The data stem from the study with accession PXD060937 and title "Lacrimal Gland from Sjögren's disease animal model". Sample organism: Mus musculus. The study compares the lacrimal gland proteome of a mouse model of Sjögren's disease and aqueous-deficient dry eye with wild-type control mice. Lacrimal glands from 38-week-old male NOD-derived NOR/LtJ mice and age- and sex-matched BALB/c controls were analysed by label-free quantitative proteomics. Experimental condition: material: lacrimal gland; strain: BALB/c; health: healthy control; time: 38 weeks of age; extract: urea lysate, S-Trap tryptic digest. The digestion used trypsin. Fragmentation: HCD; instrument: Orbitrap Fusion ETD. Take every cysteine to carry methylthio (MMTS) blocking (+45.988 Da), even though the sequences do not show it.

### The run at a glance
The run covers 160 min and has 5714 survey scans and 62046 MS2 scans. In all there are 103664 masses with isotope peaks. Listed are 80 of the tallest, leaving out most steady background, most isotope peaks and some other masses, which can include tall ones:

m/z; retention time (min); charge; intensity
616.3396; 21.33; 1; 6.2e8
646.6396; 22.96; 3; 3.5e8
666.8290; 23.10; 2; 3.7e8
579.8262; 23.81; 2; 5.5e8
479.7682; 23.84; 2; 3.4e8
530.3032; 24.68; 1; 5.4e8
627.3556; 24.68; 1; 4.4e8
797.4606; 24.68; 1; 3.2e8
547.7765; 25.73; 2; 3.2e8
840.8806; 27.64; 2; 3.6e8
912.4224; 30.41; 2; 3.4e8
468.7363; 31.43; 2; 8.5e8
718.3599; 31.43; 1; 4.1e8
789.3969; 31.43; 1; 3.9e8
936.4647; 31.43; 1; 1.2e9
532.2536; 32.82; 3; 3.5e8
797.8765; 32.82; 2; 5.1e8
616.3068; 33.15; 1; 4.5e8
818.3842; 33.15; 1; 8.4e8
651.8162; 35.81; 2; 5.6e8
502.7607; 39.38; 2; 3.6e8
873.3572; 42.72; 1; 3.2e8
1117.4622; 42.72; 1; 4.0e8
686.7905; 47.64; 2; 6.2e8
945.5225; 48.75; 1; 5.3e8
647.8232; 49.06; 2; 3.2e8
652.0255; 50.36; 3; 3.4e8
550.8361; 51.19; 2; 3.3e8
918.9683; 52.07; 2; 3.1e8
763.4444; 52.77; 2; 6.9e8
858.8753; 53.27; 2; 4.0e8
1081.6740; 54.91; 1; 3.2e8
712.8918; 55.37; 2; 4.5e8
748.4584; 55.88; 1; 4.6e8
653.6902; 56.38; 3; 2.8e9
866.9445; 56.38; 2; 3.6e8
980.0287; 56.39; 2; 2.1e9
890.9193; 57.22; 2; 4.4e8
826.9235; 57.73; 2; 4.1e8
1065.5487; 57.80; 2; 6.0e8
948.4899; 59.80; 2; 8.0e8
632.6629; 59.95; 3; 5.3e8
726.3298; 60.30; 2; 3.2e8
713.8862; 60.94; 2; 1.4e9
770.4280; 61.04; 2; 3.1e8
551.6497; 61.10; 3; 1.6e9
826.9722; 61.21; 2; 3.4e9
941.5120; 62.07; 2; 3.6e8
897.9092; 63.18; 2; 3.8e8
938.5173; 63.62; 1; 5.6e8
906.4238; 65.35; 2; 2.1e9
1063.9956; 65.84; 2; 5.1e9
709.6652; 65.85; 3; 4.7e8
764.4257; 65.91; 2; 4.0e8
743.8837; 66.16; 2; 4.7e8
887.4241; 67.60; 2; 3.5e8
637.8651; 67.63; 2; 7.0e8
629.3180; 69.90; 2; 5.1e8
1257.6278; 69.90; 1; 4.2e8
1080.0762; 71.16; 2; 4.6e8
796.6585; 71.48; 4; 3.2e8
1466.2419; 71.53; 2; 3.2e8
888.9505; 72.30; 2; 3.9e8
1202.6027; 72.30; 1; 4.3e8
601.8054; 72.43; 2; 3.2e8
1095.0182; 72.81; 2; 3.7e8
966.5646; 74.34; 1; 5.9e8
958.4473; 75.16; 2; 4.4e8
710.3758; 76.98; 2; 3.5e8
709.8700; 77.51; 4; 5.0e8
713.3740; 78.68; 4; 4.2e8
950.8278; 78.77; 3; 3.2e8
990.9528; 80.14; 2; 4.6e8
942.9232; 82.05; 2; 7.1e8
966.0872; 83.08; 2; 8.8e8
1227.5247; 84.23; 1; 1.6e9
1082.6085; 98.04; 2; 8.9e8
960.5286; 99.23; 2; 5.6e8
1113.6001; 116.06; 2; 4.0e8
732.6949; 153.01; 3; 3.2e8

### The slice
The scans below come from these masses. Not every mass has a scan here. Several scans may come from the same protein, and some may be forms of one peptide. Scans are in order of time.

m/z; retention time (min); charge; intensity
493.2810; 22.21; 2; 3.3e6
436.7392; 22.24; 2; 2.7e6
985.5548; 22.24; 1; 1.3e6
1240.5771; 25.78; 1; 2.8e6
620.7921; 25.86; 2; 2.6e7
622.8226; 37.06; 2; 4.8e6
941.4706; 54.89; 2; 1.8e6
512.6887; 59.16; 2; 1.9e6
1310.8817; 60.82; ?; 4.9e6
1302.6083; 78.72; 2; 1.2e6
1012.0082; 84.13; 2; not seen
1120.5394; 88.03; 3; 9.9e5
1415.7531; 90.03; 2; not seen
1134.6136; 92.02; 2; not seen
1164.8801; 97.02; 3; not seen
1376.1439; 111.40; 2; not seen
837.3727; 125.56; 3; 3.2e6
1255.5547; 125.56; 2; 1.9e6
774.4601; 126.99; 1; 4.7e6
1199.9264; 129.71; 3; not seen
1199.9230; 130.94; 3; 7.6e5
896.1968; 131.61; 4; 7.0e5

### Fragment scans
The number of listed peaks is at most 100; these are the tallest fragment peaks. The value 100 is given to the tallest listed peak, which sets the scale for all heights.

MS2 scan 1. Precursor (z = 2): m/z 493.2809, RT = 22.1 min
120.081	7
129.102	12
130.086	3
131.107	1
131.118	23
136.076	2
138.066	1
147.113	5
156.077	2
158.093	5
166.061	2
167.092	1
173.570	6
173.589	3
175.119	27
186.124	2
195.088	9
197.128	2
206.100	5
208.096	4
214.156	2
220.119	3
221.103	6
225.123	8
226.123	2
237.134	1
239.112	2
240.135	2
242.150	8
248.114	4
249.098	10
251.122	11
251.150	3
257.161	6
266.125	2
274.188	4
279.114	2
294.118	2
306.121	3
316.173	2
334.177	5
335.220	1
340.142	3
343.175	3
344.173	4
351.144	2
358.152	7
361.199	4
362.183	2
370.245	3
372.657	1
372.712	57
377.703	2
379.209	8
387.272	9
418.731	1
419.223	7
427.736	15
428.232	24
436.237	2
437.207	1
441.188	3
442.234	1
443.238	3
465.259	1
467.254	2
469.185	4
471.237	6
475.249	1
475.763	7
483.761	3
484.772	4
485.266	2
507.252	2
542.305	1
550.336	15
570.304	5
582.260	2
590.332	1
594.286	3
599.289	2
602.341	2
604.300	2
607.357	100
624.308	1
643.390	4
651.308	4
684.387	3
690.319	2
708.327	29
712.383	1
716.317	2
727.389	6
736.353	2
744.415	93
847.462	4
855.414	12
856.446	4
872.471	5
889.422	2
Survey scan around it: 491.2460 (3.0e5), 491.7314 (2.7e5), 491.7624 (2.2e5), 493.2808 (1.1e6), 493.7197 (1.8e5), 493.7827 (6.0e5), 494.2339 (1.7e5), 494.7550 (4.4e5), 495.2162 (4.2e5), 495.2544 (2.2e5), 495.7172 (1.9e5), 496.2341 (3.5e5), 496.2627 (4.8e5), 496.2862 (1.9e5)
Candidates:
1) LQHGYIVR - near certain
What each peak is:
y5: 607.357
y6: 744.415
y6++: 372.712
y1: 175.119
y7-NH3++: 428.232
y4: 550.336
int. HG: 195.088
y3: 387.272
b2-NH3: 225.123
b3: 379.209
b2: 242.150
int. HGY: 358.152
y6-NH3: 727.389
y2-NH3: 257.161
int. HGYI: 471.237
int. GYI: 334.177
y7: 872.471
y1-NH3: 158.093
y2: 274.188
p-NH3++: 484.772
b3-H2O: 361.199
y3-NH3: 370.245
a6: 684.387
imm(Y): 136.076
b5: 599.289
int. QH: 266.125
a2: 214.156
b3-NH3: 362.183
y5-NH3: 590.332
b6: 712.383
int. HG-CO: 167.092

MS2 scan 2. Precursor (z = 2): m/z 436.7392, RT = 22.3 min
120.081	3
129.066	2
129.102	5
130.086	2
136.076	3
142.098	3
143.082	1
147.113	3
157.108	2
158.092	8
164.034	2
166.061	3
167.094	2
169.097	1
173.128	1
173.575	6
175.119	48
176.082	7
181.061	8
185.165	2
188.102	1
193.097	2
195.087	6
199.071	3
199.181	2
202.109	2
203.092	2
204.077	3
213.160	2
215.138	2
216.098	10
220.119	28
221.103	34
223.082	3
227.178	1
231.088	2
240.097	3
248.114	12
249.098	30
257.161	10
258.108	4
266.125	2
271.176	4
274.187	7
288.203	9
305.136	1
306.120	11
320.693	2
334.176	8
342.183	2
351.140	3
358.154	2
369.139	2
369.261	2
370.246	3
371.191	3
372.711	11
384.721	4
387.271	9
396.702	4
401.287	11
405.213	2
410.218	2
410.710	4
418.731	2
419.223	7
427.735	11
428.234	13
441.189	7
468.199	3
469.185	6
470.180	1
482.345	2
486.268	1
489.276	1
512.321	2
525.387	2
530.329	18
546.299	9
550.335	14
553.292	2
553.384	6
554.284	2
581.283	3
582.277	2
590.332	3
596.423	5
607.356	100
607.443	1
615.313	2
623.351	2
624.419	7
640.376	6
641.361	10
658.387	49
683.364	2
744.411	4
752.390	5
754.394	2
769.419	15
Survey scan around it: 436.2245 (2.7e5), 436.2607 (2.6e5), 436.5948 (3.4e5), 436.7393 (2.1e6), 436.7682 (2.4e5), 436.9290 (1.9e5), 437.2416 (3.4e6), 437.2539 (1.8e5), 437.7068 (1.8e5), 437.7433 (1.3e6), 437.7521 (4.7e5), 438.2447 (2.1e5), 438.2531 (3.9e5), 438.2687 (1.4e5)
Compared with scan 1, this peptide measures about 113.08 Da lighter. The two peak together, so the shorter may have broken off the longer in the ion source. Recurring here: that scan's y1, y2, y3, y4, y5, y6 and y6++. Shifted by that mass: that scan's b3 to 266.125 (b2 here).
Candidates:
1) QHGYIVR - near certain
What each peak is:
y5: 607.356
y1: 175.119
b2-NH3: 249.098
y4: 550.335
b2-H2O: 248.114
y6++: 372.711
p-H2O++: 427.735
b3-NH3: 306.120
y2-NH3: 257.161
y3: 387.271
y1-NH3: 158.092
int. GYI: 334.176
y2: 274.187
int. HG: 195.087
b4-NH3: 469.185
y6: 744.411
b4-H2O: 468.199
b5-H2O: 581.283
y5-NH3: 590.332
imm(Y): 136.076
y3-NH3: 370.246
int. IV-CO: 185.165
b2: 266.125
y1-H2O: 157.108
int. HGY: 358.154
int. IV: 213.160
int. HG-CO: 167.094
y3-H2O: 369.261
b3-H2O: 305.136

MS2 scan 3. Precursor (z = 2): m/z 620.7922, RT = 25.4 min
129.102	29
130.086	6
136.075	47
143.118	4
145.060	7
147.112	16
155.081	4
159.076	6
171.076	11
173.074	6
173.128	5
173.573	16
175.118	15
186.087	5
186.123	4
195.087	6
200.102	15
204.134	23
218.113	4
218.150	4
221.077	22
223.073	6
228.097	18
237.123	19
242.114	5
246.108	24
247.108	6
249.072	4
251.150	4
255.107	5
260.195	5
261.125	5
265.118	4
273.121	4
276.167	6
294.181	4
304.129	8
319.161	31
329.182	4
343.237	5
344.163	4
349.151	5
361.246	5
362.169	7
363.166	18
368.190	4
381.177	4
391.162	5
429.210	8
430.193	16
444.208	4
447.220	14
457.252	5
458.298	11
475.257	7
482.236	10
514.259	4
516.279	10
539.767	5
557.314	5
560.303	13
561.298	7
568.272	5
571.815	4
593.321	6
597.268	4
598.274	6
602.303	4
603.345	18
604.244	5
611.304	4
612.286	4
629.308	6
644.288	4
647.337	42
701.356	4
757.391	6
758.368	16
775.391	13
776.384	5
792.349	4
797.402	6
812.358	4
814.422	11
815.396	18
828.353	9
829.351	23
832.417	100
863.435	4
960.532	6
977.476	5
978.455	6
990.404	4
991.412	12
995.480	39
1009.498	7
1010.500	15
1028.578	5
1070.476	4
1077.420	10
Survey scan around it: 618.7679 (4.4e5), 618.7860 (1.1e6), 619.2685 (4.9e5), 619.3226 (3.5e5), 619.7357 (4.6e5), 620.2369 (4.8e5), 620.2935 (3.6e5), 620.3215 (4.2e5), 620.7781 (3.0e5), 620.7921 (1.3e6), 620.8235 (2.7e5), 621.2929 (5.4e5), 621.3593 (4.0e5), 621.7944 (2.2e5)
Candidates:
1) SGTYGQSLQDGK - near certain
What each peak is:
y8: 832.417
imm(Y): 136.075
y6: 647.337
y9: 995.480
y3: 319.161
y1-H2O: 129.102
b3: 246.108
y2: 204.134
int. TY-CO: 237.123
y8-NH3: 815.396
b3-H2O: 228.097
y1: 147.112
y7-NH3: 758.368
y4-NH3: 430.193
y4: 447.220
y5: 560.303
y7: 775.391
y4-H2O: 429.210
b2: 145.060
y1-NH3: 130.086
y9-NH3: 978.455
int. TY-H2O: 247.108
y7-H2O: 757.391
int. GT: 159.076
int. GQ: 186.087
b4-H2O: 391.162
int. GQS-H2O: 255.107
int. YGQ: 349.151
y11-H2O++: 568.272
y9-H2O: 977.476
y10-H2O++: 539.767
int. GQS: 273.121
a3: 218.113
p-NH3++: 612.286
int. QSL: 329.182
y2-H2O: 186.123
int. TY: 265.118
int. SLQD: 444.208

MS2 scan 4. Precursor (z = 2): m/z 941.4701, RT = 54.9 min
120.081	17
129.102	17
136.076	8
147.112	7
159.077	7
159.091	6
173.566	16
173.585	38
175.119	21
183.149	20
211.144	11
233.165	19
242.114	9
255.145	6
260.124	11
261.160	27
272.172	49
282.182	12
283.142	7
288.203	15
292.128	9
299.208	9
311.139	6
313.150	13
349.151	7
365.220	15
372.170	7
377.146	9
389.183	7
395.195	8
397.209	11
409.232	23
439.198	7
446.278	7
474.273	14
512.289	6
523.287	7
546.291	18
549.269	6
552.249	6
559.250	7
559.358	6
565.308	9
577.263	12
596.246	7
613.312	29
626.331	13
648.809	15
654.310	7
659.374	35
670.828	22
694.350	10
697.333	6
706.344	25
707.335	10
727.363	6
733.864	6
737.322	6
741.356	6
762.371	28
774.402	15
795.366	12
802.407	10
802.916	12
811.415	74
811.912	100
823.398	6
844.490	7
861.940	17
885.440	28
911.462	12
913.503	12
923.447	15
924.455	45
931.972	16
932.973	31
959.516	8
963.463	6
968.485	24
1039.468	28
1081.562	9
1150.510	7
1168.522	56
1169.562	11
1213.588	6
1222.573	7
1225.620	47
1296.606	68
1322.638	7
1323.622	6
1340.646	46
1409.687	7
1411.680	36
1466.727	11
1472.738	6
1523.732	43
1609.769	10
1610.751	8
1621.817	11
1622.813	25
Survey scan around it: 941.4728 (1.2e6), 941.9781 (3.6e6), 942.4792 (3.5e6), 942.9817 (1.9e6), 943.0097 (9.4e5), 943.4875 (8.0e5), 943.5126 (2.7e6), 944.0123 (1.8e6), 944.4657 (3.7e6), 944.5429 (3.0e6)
Candidates:
1) DEVQTLREHVEHHPR - toss-up
What each peak is:
y2: 272.172
y3: 409.232
y1: 175.119
y4: 546.291
y6: 774.402
y7: 911.462
y2-NH3: 255.145
Further peaks fit a co-eluting peptide: IFVGGIKEDTEEYNLR (2+, m/z 941.98): b2 261.160, y2 288.203, b5 474.273, y4 565.308, y5 694.350, y6 823.398, b8 844.490, b9 959.516, y8 1039.468, y9 1168.522, y10 1296.606, y11 1409.687, y13 1523.732, y14 1622.813

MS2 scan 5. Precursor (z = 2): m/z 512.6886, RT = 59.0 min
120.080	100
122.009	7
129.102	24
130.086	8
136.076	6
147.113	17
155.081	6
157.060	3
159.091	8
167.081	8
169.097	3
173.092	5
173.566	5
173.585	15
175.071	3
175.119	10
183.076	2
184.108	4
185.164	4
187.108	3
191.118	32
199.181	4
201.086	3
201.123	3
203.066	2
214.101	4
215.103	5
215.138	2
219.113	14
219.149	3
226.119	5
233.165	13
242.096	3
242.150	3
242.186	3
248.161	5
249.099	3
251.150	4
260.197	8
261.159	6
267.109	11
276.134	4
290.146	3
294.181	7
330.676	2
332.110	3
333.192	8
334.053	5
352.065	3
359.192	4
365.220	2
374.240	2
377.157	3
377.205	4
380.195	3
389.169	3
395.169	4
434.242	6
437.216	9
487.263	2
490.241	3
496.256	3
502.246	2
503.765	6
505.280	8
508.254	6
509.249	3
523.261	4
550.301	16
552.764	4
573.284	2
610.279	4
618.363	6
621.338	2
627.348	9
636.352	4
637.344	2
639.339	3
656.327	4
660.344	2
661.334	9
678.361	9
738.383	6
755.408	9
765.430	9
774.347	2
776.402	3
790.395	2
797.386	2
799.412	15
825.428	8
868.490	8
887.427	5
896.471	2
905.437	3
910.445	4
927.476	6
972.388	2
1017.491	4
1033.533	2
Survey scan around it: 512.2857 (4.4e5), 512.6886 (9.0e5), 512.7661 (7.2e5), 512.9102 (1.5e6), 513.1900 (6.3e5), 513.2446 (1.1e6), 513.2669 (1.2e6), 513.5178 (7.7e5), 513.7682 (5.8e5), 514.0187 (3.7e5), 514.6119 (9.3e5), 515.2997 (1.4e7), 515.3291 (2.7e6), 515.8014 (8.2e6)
Candidates:
1) EHQLLCCS - likely
What each peak is:
b2: 267.109
b4: 508.254
b3: 395.169
b2-H2O: 249.099
b3-H2O: 377.157
b4-H2O: 490.241
b5: 621.338
Further peaks fit a co-eluting peptide: AFVDSCLQLHETK (3+, m/z 512.91): y1 147.113, b2 219.113, y2 248.161, y3 377.205, y5 627.348, y6 755.408, y7 868.490, y8 1017.491

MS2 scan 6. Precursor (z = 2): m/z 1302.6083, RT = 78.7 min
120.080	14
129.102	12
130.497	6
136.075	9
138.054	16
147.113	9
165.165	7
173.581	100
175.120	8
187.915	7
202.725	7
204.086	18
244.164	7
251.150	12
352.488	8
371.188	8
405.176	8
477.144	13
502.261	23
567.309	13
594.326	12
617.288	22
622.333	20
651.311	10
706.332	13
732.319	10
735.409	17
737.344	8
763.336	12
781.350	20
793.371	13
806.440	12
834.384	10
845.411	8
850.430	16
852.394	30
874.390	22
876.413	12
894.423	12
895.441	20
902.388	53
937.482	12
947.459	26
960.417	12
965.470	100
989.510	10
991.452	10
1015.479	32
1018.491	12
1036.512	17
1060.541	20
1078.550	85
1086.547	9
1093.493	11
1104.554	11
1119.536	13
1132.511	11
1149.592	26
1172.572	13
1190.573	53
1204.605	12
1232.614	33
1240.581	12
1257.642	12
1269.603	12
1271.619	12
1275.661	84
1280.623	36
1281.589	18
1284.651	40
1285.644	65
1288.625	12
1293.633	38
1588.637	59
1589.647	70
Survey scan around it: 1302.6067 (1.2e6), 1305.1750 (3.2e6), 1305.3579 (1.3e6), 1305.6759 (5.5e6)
Candidates: no reliable match

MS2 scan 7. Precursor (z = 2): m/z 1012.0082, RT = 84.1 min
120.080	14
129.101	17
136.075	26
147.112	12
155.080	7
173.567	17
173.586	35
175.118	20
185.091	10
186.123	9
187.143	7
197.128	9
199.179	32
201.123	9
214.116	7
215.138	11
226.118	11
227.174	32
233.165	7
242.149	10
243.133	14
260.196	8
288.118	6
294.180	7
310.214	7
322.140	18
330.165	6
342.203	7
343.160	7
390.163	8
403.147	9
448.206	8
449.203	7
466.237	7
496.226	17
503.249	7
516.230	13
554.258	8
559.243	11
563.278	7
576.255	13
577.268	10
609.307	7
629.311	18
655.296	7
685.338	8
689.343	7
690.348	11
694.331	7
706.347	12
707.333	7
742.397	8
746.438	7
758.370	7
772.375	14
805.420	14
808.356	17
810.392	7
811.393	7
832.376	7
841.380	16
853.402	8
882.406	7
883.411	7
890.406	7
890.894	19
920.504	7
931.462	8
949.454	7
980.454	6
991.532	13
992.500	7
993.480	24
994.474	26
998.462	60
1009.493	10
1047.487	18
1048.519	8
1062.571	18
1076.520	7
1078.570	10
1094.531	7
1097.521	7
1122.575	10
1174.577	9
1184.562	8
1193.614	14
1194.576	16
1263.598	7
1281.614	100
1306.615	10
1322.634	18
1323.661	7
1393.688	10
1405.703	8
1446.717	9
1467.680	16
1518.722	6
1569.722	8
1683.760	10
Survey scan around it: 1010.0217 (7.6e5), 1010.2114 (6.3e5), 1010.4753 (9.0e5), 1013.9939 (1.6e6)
Candidates:
1) ILIDTGEPSVPEYISCLK - near certain
What each peak is:
y11: 1281.614
y8: 998.462
b2: 227.174
a2: 199.179
imm(Y): 136.075
y4: 496.226
y1-H2O: 129.101
y13: 1467.680
y6: 772.375
y1: 147.112
y15: 1683.760
int. DTGE: 403.147
int. PEY: 390.163
b7: 742.397
y10: 1184.562
y2: 260.196
y16-NH3++: 890.406
int. PEYI: 503.249
y9: 1097.521
y5: 609.307
y11-H2O: 1263.598
y7-H2O: 883.411
int. LID: 342.203
int. TGE: 288.118
int. IDT: 330.165
y8-H2O: 980.454

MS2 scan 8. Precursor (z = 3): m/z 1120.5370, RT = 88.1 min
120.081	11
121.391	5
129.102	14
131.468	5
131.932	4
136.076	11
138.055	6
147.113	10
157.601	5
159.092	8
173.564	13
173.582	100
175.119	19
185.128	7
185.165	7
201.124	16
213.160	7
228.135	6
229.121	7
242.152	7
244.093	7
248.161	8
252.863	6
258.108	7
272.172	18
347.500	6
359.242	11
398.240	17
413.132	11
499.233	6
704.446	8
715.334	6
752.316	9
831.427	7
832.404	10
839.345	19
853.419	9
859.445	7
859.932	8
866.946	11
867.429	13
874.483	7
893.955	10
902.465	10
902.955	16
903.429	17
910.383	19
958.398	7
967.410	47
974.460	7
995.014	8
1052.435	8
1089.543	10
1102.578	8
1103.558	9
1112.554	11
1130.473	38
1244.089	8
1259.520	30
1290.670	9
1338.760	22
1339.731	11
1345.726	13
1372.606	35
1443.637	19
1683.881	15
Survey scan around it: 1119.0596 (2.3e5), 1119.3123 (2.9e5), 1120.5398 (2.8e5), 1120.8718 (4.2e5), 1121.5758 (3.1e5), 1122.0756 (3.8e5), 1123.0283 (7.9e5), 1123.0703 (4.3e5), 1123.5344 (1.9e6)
Candidates:
1) VLGAHILGPGAGEM[+15.9949]VNEAALALEYGASCEDIAR - very likely
What each peak is:
y9: 967.410
y10: 1130.473
y12: 1372.606
y11: 1259.520
y13: 1443.637
y1: 175.119
y8: 910.383
y7: 839.345
imm(Y): 136.076
b18++: 866.946
y3: 359.242
b19-NH3++: 893.955
b19++: 902.465
y6: 752.316
b7: 704.446
int. LGA: 242.152
y4-NH3++: 229.121
a2: 185.165
b2: 213.160
b17++: 831.427

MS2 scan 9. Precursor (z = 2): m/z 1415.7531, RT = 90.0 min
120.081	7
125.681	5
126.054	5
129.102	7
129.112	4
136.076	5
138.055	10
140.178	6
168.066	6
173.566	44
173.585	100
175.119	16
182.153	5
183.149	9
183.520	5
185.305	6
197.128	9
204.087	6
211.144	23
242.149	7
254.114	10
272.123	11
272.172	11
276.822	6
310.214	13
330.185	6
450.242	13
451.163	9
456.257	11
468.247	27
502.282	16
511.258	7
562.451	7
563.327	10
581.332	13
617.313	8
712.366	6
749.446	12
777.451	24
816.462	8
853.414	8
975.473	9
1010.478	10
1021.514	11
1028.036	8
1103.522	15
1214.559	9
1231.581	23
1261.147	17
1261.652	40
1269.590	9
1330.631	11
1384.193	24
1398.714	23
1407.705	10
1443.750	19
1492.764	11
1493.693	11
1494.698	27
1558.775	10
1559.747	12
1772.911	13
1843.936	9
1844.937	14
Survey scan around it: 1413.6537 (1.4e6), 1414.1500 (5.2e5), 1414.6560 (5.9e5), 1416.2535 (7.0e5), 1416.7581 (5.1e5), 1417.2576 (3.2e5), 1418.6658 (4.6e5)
Candidates:
1) IPVPSSPVPIATIDLVQQQTEDVMPR - near certain
What each peak is:
y23++ M+1: 1261.652
int. PVPSS: 468.247
b8: 777.451
y10: 1231.581
b2: 211.144
y12: 1443.750
y23++: 1261.147
y4: 502.282
y1: 175.119
y9: 1103.522
y16 M+1: 1844.937
b3: 310.214
b6: 581.332
y15: 1772.911
y11: 1330.631
y2: 272.172
int. PSS: 272.123
y13: 1558.775
int. PSS-H2O: 254.114
b6-H2O: 563.327
a2: 183.149
y16: 1843.936
y10-NH3: 1214.559
y8: 975.473
y5: 617.313

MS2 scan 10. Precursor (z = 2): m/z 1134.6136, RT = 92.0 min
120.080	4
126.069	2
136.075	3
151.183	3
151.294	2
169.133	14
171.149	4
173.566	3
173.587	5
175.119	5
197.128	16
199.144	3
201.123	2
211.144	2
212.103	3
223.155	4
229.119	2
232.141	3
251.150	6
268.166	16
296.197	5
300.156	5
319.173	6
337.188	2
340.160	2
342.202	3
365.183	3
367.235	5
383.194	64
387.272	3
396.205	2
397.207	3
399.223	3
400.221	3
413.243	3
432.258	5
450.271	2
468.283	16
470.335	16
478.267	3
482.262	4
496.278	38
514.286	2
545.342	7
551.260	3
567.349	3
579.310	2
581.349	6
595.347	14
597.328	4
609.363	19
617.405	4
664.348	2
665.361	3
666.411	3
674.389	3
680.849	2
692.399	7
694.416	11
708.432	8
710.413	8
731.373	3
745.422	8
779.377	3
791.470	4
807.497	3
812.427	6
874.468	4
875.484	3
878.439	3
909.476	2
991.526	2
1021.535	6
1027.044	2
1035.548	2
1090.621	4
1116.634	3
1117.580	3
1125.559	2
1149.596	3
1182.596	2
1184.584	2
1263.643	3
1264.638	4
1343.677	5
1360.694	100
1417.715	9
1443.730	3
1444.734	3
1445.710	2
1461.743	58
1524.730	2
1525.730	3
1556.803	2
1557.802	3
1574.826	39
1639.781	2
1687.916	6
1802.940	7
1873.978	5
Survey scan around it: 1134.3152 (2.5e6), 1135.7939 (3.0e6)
Candidates:
1) VVPVADIITPNQFEAELLSGR - near certain
What each peak is:
y12: 1360.694
int. PVAD: 383.194
y13: 1461.743
y14: 1574.826
int. PVADI: 496.278
int. PVADII: 609.363
int. PVA: 268.166
int. VP: 197.128
int. VP-CO: 169.133
b7: 694.416
y7: 745.422
y5: 545.342
y16: 1802.940
y15: 1687.916
y9: 1021.535
y3: 319.173
b3: 296.197
y1: 175.119
y17: 1873.978
int. VPVA: 367.235
y12-NH3: 1343.677
int. ADI: 300.156
y4: 432.258
y8: 874.468
imm(F): 120.080
y11 M+1: 1264.638
a2: 171.149
y11: 1263.643
y10: 1149.596
int. VADI: 399.223
y13-NH3: 1444.734
y6: 674.389
int. DII: 342.202
int. PN: 212.103
int. ADII: 413.243
y14-NH3: 1557.802
b2: 199.144
y13-H2O: 1443.730
b8: 807.497
y13++: 731.373
y2: 232.141
y19++: 1035.548
int. LS: 201.123
y14-H2O: 1556.803
y19-NH3++: 1027.044
int. DI: 229.119
int. PNQ: 340.160
y12++: 680.849

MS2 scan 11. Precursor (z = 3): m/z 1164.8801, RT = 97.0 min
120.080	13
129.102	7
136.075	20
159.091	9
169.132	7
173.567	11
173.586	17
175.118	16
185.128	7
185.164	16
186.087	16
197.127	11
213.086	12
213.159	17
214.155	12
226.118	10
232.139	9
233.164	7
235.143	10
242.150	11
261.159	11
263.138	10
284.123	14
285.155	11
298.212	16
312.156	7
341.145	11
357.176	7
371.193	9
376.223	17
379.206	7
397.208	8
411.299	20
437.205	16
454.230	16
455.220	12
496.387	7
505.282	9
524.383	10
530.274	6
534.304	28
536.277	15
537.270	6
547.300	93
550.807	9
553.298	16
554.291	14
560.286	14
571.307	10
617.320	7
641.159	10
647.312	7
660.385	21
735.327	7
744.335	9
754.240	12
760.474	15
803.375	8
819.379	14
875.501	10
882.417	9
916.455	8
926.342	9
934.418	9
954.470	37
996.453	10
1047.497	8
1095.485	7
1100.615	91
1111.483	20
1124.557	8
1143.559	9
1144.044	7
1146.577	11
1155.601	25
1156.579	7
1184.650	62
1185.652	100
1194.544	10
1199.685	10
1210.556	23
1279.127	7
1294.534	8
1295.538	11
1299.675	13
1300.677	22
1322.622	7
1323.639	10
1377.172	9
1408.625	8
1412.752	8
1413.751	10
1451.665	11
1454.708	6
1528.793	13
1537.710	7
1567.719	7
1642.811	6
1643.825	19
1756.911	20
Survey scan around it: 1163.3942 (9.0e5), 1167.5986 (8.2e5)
Candidates:
1) LVYVCDPVMGDKWN[+0.9840]GEGSMYVPQDLLPVYR with an M+2 precursor - likely
2) LVYVCDPVMGDKWNGEGSMYVPQDLLPVYR with an M+3 precursor - long shot
The 1 Da shift has two readings: isotope or deamidation.
What each peak is under the best match:
y9: 1100.615
y4: 534.304
imm(Y): 136.075
b2: 213.159
b3: 376.223
a2: 185.164
y1: 175.118
y6: 760.474
y7: 875.501
y10: 1199.685
imm(W): 159.091
y9++: 550.807

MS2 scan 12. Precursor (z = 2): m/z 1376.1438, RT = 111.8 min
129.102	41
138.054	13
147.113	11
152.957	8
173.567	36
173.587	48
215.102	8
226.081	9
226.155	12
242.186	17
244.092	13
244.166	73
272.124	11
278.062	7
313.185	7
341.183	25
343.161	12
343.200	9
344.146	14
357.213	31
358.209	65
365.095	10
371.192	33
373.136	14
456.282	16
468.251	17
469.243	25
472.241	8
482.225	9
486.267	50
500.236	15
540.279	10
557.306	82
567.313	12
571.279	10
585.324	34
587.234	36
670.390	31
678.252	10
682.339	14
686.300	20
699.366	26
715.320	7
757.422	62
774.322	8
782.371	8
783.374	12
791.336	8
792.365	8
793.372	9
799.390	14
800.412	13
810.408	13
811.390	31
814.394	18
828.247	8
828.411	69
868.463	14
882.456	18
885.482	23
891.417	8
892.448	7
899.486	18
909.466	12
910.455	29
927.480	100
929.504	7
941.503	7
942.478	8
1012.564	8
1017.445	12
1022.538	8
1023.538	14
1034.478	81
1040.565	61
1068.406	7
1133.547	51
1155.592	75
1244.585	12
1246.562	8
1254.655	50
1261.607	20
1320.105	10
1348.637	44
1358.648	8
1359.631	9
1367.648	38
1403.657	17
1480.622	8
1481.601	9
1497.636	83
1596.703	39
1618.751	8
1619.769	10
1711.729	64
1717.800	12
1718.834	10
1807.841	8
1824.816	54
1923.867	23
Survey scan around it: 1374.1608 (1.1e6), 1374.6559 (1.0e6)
Candidates:
1) IKDVENEVLDVCSQVCQSLAQNPK - near certain
What each peak is:
b8: 927.480
y13: 1497.636
y5: 557.306
y9: 1034.478
b10: 1155.592
y2: 244.166
b7: 828.411
y3: 358.209
y15: 1711.729
y7: 757.422
b9: 1040.565
y16: 1824.816
y10: 1133.547
b11: 1254.655
y4: 486.267
y12: 1348.637
y1-H2O: 129.102
y14: 1596.703
b5: 585.324
y6: 670.390
b3: 357.213
b7-NH3: 811.390
b8-NH3: 910.455
b6: 699.366
y4-NH3: 469.243
y3-NH3: 341.183
y8: 885.482
y17: 1923.867
y11: 1261.607
a8: 899.486
b12: 1403.657
b2: 242.186
b4: 456.282
b6-NH3: 682.339
int. ENE: 373.136
int. DVE: 344.146
b9-NH3: 1023.538
b7-H2O: 810.408
int. EN: 244.092
a7: 800.412
int. VEN: 343.161
y11-NH3: 1244.585
b8-H2O: 909.466
b5-H2O: 567.313
y2-H2O: 226.155
y9-NH3: 1017.445
y1: 147.113
int. CSQ: 365.095
y5-NH3: 540.279
int. EN-H2O: 226.081
int. KDV: 343.200
y22-H2O++: 1246.562
b14: 1618.751
int. KDVE: 472.241
a9: 1012.564
int. DV: 215.102
int. LAQ: 313.185
int. CQ: 278.062

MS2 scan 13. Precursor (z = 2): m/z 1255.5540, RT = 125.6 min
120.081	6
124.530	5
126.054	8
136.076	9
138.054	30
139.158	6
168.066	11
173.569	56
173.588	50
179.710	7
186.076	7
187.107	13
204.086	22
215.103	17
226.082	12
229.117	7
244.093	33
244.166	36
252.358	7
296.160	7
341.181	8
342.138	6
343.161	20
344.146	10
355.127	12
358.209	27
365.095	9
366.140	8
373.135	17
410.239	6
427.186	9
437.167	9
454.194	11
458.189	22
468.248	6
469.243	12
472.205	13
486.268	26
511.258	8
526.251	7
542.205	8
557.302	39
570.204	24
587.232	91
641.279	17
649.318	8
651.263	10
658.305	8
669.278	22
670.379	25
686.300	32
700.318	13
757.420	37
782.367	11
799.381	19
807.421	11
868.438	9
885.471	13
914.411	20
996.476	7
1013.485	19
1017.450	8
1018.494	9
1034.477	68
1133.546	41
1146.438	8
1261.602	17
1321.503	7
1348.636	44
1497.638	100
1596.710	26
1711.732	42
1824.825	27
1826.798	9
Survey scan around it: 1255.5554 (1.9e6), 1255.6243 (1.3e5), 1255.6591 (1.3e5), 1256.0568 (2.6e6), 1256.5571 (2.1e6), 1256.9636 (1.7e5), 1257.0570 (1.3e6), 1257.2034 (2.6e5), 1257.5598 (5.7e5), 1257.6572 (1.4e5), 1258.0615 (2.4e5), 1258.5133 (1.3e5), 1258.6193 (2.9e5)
Relative to scan 12, this peptide measures about 241.18 Da lighter. Shared peaks include that scan's y9, y10, y11, y12, y13, y14, y15 and y16. Shifted by that mass: scan 12's b4 to 215.103 (b2 here), b5 to 344.146 (b3 here), b6 to 458.189 (b4 here), b7 to 587.232 (b5 here), b8 to 686.300 (b6 here).
Candidates:
1) DVENEVLDVCSQVCQSLAQNPK - near certain
What each peak is:
y13: 1497.638
b5: 587.232
y9: 1034.477
y12: 1348.636
y15: 1711.732
y10: 1133.546
y5: 557.302
y7: 757.420
y2: 244.166
int. EN: 244.093
b6: 686.300
y16: 1824.825
y3: 358.209
y4: 486.268
y14: 1596.710
b5-NH3: 570.204
b4: 458.189
b6-NH3: 669.278
int. VEN: 343.161
b8: 914.411
b9: 1013.485
b7: 799.381
y11: 1261.602
int. ENE: 373.135
b2: 215.103
int. VENE: 472.205
a2: 187.107
y4-NH3: 469.243
int. ENE-H2O: 355.127
int. EN-H2O: 226.082
b3: 344.146
int. CSQ: 365.095
y9-NH3: 1017.450
y3-NH3: 341.181
a6: 658.305
int. VE: 229.117

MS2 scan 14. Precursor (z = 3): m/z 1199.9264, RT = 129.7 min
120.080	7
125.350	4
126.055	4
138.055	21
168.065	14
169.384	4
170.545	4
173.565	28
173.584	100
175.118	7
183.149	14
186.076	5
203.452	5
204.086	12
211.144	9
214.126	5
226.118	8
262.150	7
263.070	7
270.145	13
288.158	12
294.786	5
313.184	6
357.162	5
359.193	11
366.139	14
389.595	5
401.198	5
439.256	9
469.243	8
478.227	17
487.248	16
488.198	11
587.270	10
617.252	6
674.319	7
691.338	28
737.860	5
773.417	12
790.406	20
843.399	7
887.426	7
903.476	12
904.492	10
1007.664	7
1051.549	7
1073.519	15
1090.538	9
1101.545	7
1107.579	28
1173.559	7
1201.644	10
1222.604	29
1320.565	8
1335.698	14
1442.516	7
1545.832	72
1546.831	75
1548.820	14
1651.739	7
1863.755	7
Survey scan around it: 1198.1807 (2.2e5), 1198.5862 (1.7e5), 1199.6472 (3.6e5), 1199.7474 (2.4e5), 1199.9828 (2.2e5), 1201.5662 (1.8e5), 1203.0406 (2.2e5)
Candidates:
1) SSLAQPQMMVVSDVADM[+15.9949]FVPLLDGFLVNVSESR - very likely
What each peak is:
y14 M+1: 1546.831
y14: 1545.832
y11: 1222.604
y10: 1107.579
y6: 691.338
y7: 790.406
y4: 478.227
b5: 487.248
b10: 1073.519
y12: 1335.698
int. PL-CO: 183.149
b3-H2O: 270.145
b3: 288.158
y14++: 773.417
y8: 903.476
b4: 359.193
int. PQMM: 488.198
int. PQMMV: 587.270
int. PL: 211.144
y10-NH3: 1090.538
int. PLLD: 439.256
b5-H2O: 469.243
int. QP: 226.118
y1: 175.118
b8: 843.399
imm(F): 120.080
y6-NH3: 674.319
y2: 262.150
int. DM[+15.9949]: 263.070
int. PQM: 357.162

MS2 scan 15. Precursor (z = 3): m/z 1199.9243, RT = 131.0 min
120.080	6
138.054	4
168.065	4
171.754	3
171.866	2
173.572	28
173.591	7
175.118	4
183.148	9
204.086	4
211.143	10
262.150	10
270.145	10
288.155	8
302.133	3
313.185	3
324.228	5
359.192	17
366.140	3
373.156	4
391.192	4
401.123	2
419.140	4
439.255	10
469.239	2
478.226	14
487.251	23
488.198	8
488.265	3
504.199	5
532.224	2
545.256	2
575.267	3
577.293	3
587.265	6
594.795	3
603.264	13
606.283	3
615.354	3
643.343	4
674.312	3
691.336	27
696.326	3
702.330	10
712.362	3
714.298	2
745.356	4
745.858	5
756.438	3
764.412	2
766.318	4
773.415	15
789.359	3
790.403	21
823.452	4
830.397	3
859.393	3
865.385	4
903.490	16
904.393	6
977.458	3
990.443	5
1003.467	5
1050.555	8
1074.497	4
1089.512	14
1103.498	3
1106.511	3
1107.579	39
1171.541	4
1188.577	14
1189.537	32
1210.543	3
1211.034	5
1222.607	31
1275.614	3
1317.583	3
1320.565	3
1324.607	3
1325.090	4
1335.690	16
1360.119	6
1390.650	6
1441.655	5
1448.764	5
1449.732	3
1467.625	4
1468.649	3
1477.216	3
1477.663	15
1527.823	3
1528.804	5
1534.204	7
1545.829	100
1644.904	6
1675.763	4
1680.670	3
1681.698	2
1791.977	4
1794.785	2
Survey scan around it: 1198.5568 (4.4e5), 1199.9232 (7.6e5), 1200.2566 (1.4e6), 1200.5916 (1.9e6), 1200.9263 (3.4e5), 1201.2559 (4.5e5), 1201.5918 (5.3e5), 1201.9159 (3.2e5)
The same precursor as scan 14. A modification may sit on another residue here, which would move the fragments between the two sites. Recurring here: scan 14's y6, y7, y8, y10, y11, y12, y14 and y14++.
Candidates:
1) SSLAQPQM[+15.9949]MVVSDVADMFVPLLDGFLVNVSESR - very likely
2) SSLAQPQMM[+15.9949]VVSDVADMFVPLLDGFLVNVSESR - long shot
The doubt is over which residue is modified.
What each peak is under the best match:
y14: 1545.829
y10: 1107.579
y11: 1222.607
y6: 691.336
b5: 487.251
y7: 790.403
b4: 359.192
y12: 1335.690
y8: 903.490
y14++: 773.415
b10: 1089.512
b11: 1188.577
y4: 478.226
int. PQM[+15.9949]MV: 603.264
int. PL: 211.143
b3-H2O: 270.145
y2: 262.150
int. PLLD: 439.255
int. PQM[+15.9949]MVV: 702.330
int. PL-CO: 183.148
b3: 288.155
y9: 1050.555
b13: 1390.650
imm(F): 120.080
y15: 1644.904
y14-NH3: 1528.804
int. PLL: 324.228
b9: 990.443
y13: 1448.764
int. PQM[+15.9949]: 373.156
b11-NH3: 1171.541
y1: 175.118
int. PLLDGF: 643.343
y16: 1791.977
y3: 391.192
b16: 1675.763
y6-NH3: 674.312
b8: 859.393
y5: 577.293
y14-H2O: 1527.823
b12: 1275.614
int. VSD: 302.133
int. LAQ: 313.185
b7: 712.362
b5-H2O: 469.239
y14-H2O++: 764.412

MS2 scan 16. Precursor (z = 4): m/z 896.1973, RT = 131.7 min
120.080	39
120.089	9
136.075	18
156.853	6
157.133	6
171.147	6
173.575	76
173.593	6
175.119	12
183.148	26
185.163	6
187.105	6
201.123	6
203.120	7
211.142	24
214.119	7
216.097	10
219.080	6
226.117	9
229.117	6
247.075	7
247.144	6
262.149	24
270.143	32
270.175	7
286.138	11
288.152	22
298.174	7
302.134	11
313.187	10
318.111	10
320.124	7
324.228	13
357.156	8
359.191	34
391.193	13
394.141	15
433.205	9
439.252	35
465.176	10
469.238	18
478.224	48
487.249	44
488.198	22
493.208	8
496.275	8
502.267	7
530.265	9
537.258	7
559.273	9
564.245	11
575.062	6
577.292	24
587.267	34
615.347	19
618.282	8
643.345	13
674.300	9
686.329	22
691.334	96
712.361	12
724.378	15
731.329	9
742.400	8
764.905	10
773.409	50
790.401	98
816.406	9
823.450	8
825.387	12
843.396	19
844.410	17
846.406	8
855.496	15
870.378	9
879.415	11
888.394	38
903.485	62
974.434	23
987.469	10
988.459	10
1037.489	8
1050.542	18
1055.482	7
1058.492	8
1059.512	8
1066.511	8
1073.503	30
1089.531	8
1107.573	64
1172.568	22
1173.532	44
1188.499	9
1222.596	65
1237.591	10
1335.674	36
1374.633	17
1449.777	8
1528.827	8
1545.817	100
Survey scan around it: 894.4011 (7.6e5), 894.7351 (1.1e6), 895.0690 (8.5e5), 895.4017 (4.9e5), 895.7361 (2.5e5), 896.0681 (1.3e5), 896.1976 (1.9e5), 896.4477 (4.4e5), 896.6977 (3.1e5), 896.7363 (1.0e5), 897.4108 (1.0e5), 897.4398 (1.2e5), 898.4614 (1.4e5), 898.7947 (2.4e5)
Relative to scan 15, this peptide measures about 15.99 Da lighter. Shared peaks include scan 15's y7, y8, y9, y10, y11, y12, y14 and y14++. Shifted by that mass: that scan's b8 to 843.396, b9 to 974.434, b10 to 1073.503, b11 to 1172.568, b13 to 1374.633.
Candidates:
1) SSLAQPQMMVVSDVADMFVPLLDGFLVNVSESR - near certain
What each peak is:
y14: 1545.817
y7: 790.401
y6: 691.334
y11: 1222.596
y10: 1107.573
y8: 903.485
y14++: 773.409
y4: 478.224
b5: 487.249
imm(F): 120.080
y12: 1335.674
int. PLLD: 439.252
int. PQMMV: 587.267
b4: 359.191
b3-H2O: 270.143
b10: 1073.503
int. PL-CO: 183.148
y5: 577.292
y2: 262.149
int. PL: 211.142
b9: 974.434
int. PQMM: 488.198
b3: 288.152
int. PQMMVV: 686.329
b11: 1172.568
b8: 843.396
b5-H2O: 469.238
y9: 1050.542
b13: 1374.633
int. DMF: 394.141
y3: 391.193
int. PLL: 324.228
int. PLLDGF: 643.345
b7: 712.361
b8-H2O: 825.387
y1: 175.119
int. DVA: 286.138
int. VSD: 302.134
int. ADM: 318.111
int. ADMF: 465.176
y14-NH3++: 764.905
int. LAQ: 313.187
int. QP: 226.117
y5-H2O: 559.273
y6-NH3: 674.300
int. LDGF: 433.205
int. PQM: 357.156
int. PLLDG: 496.275
int. DMFV: 493.208
b10-H2O: 1055.482
int. VN: 214.119
int. DM: 247.075
int. DGF: 320.124
int. FV: 247.144
int. VS: 187.105
int. SL: 201.123
int. LD: 229.117
int. DM-CO: 219.080

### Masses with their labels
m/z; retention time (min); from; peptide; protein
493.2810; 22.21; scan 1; LQHGYIVR; Predicted gene 12888 (Q3UW77)
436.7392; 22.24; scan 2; QHGYIVR; Predicted gene 12888 (Q3UW77)
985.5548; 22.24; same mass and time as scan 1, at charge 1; LQHGYIVR; Predicted gene 12888 (Q3UW77)
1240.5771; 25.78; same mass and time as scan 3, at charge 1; SGTYGQSLQDGK; Predicted gene 12888 (Q3UW77)
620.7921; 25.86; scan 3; SGTYGQSLQDGK; Predicted gene 12888 (Q3UW77)
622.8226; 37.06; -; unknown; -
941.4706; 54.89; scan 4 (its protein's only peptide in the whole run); DEVQTLREHVEHHPR (only a guess); Kif15, if the peptide is right (rests on one peptide)
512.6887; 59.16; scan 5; EHQLLCCS (uncertain); Predicted gene 12888 (Q3UW77), if the peptide is right
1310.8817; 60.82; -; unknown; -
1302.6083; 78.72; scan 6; unknown; -
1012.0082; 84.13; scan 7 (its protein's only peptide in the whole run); ILIDTGEPSVPEYISCLK; Lactb2 (rests on one peptide)
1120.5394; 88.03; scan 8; VLGAHILGPGAGEM[+15.9949]VNEAALALEYGASCEDIAR; Dld
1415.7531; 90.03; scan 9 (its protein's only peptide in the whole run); IPVPSSPVPIATIDLVQQQTEDVMPR; Mfsd6 (rests on one peptide)
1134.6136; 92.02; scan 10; VVPVADIITPNQFEAELLSGR; Pdxk
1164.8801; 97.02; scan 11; LVYVCDPVMGDKWN[+0.9840]GEGSMYVPQDLLPVYR with an M+2 precursor (uncertain); Pdxk
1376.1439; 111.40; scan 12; IKDVENEVLDVCSQVCQSLAQNPK; Predicted gene 12888 (Q3UW77)
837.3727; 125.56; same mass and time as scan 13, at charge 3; DVENEVLDVCSQVCQSLAQNPK; Predicted gene 12888 (Q3UW77)
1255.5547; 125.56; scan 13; DVENEVLDVCSQVCQSLAQNPK; Predicted gene 12888 (Q3UW77)
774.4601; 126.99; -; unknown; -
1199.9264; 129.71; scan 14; SSLAQPQMMVVSDVADM[+15.9949]FVPLLDGFLVNVSESR; Sec24c
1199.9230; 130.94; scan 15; SSLAQPQM[+15.9949]MVVSDVADMFVPLLDGFLVNVSESR (site uncertain); Sec24c
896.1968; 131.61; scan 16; SSLAQPQMMVVSDVADMFVPLLDGFLVNVSESR; Sec24c

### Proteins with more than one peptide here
- Scans 1, 2, 3, 12 and 13: 5 peptides of Predicted gene 12888 (Gm12888, Q3UW77). These scans cover residues 62-73 and 76-107 of its 119 residues. Scan 5 may belong here too.
- Scans 10 and 11: 2 peptides of Pyridoxal kinase (Pdxk, Q8K183). These scans cover residues 108-137 and 140-160 of its 312 residues.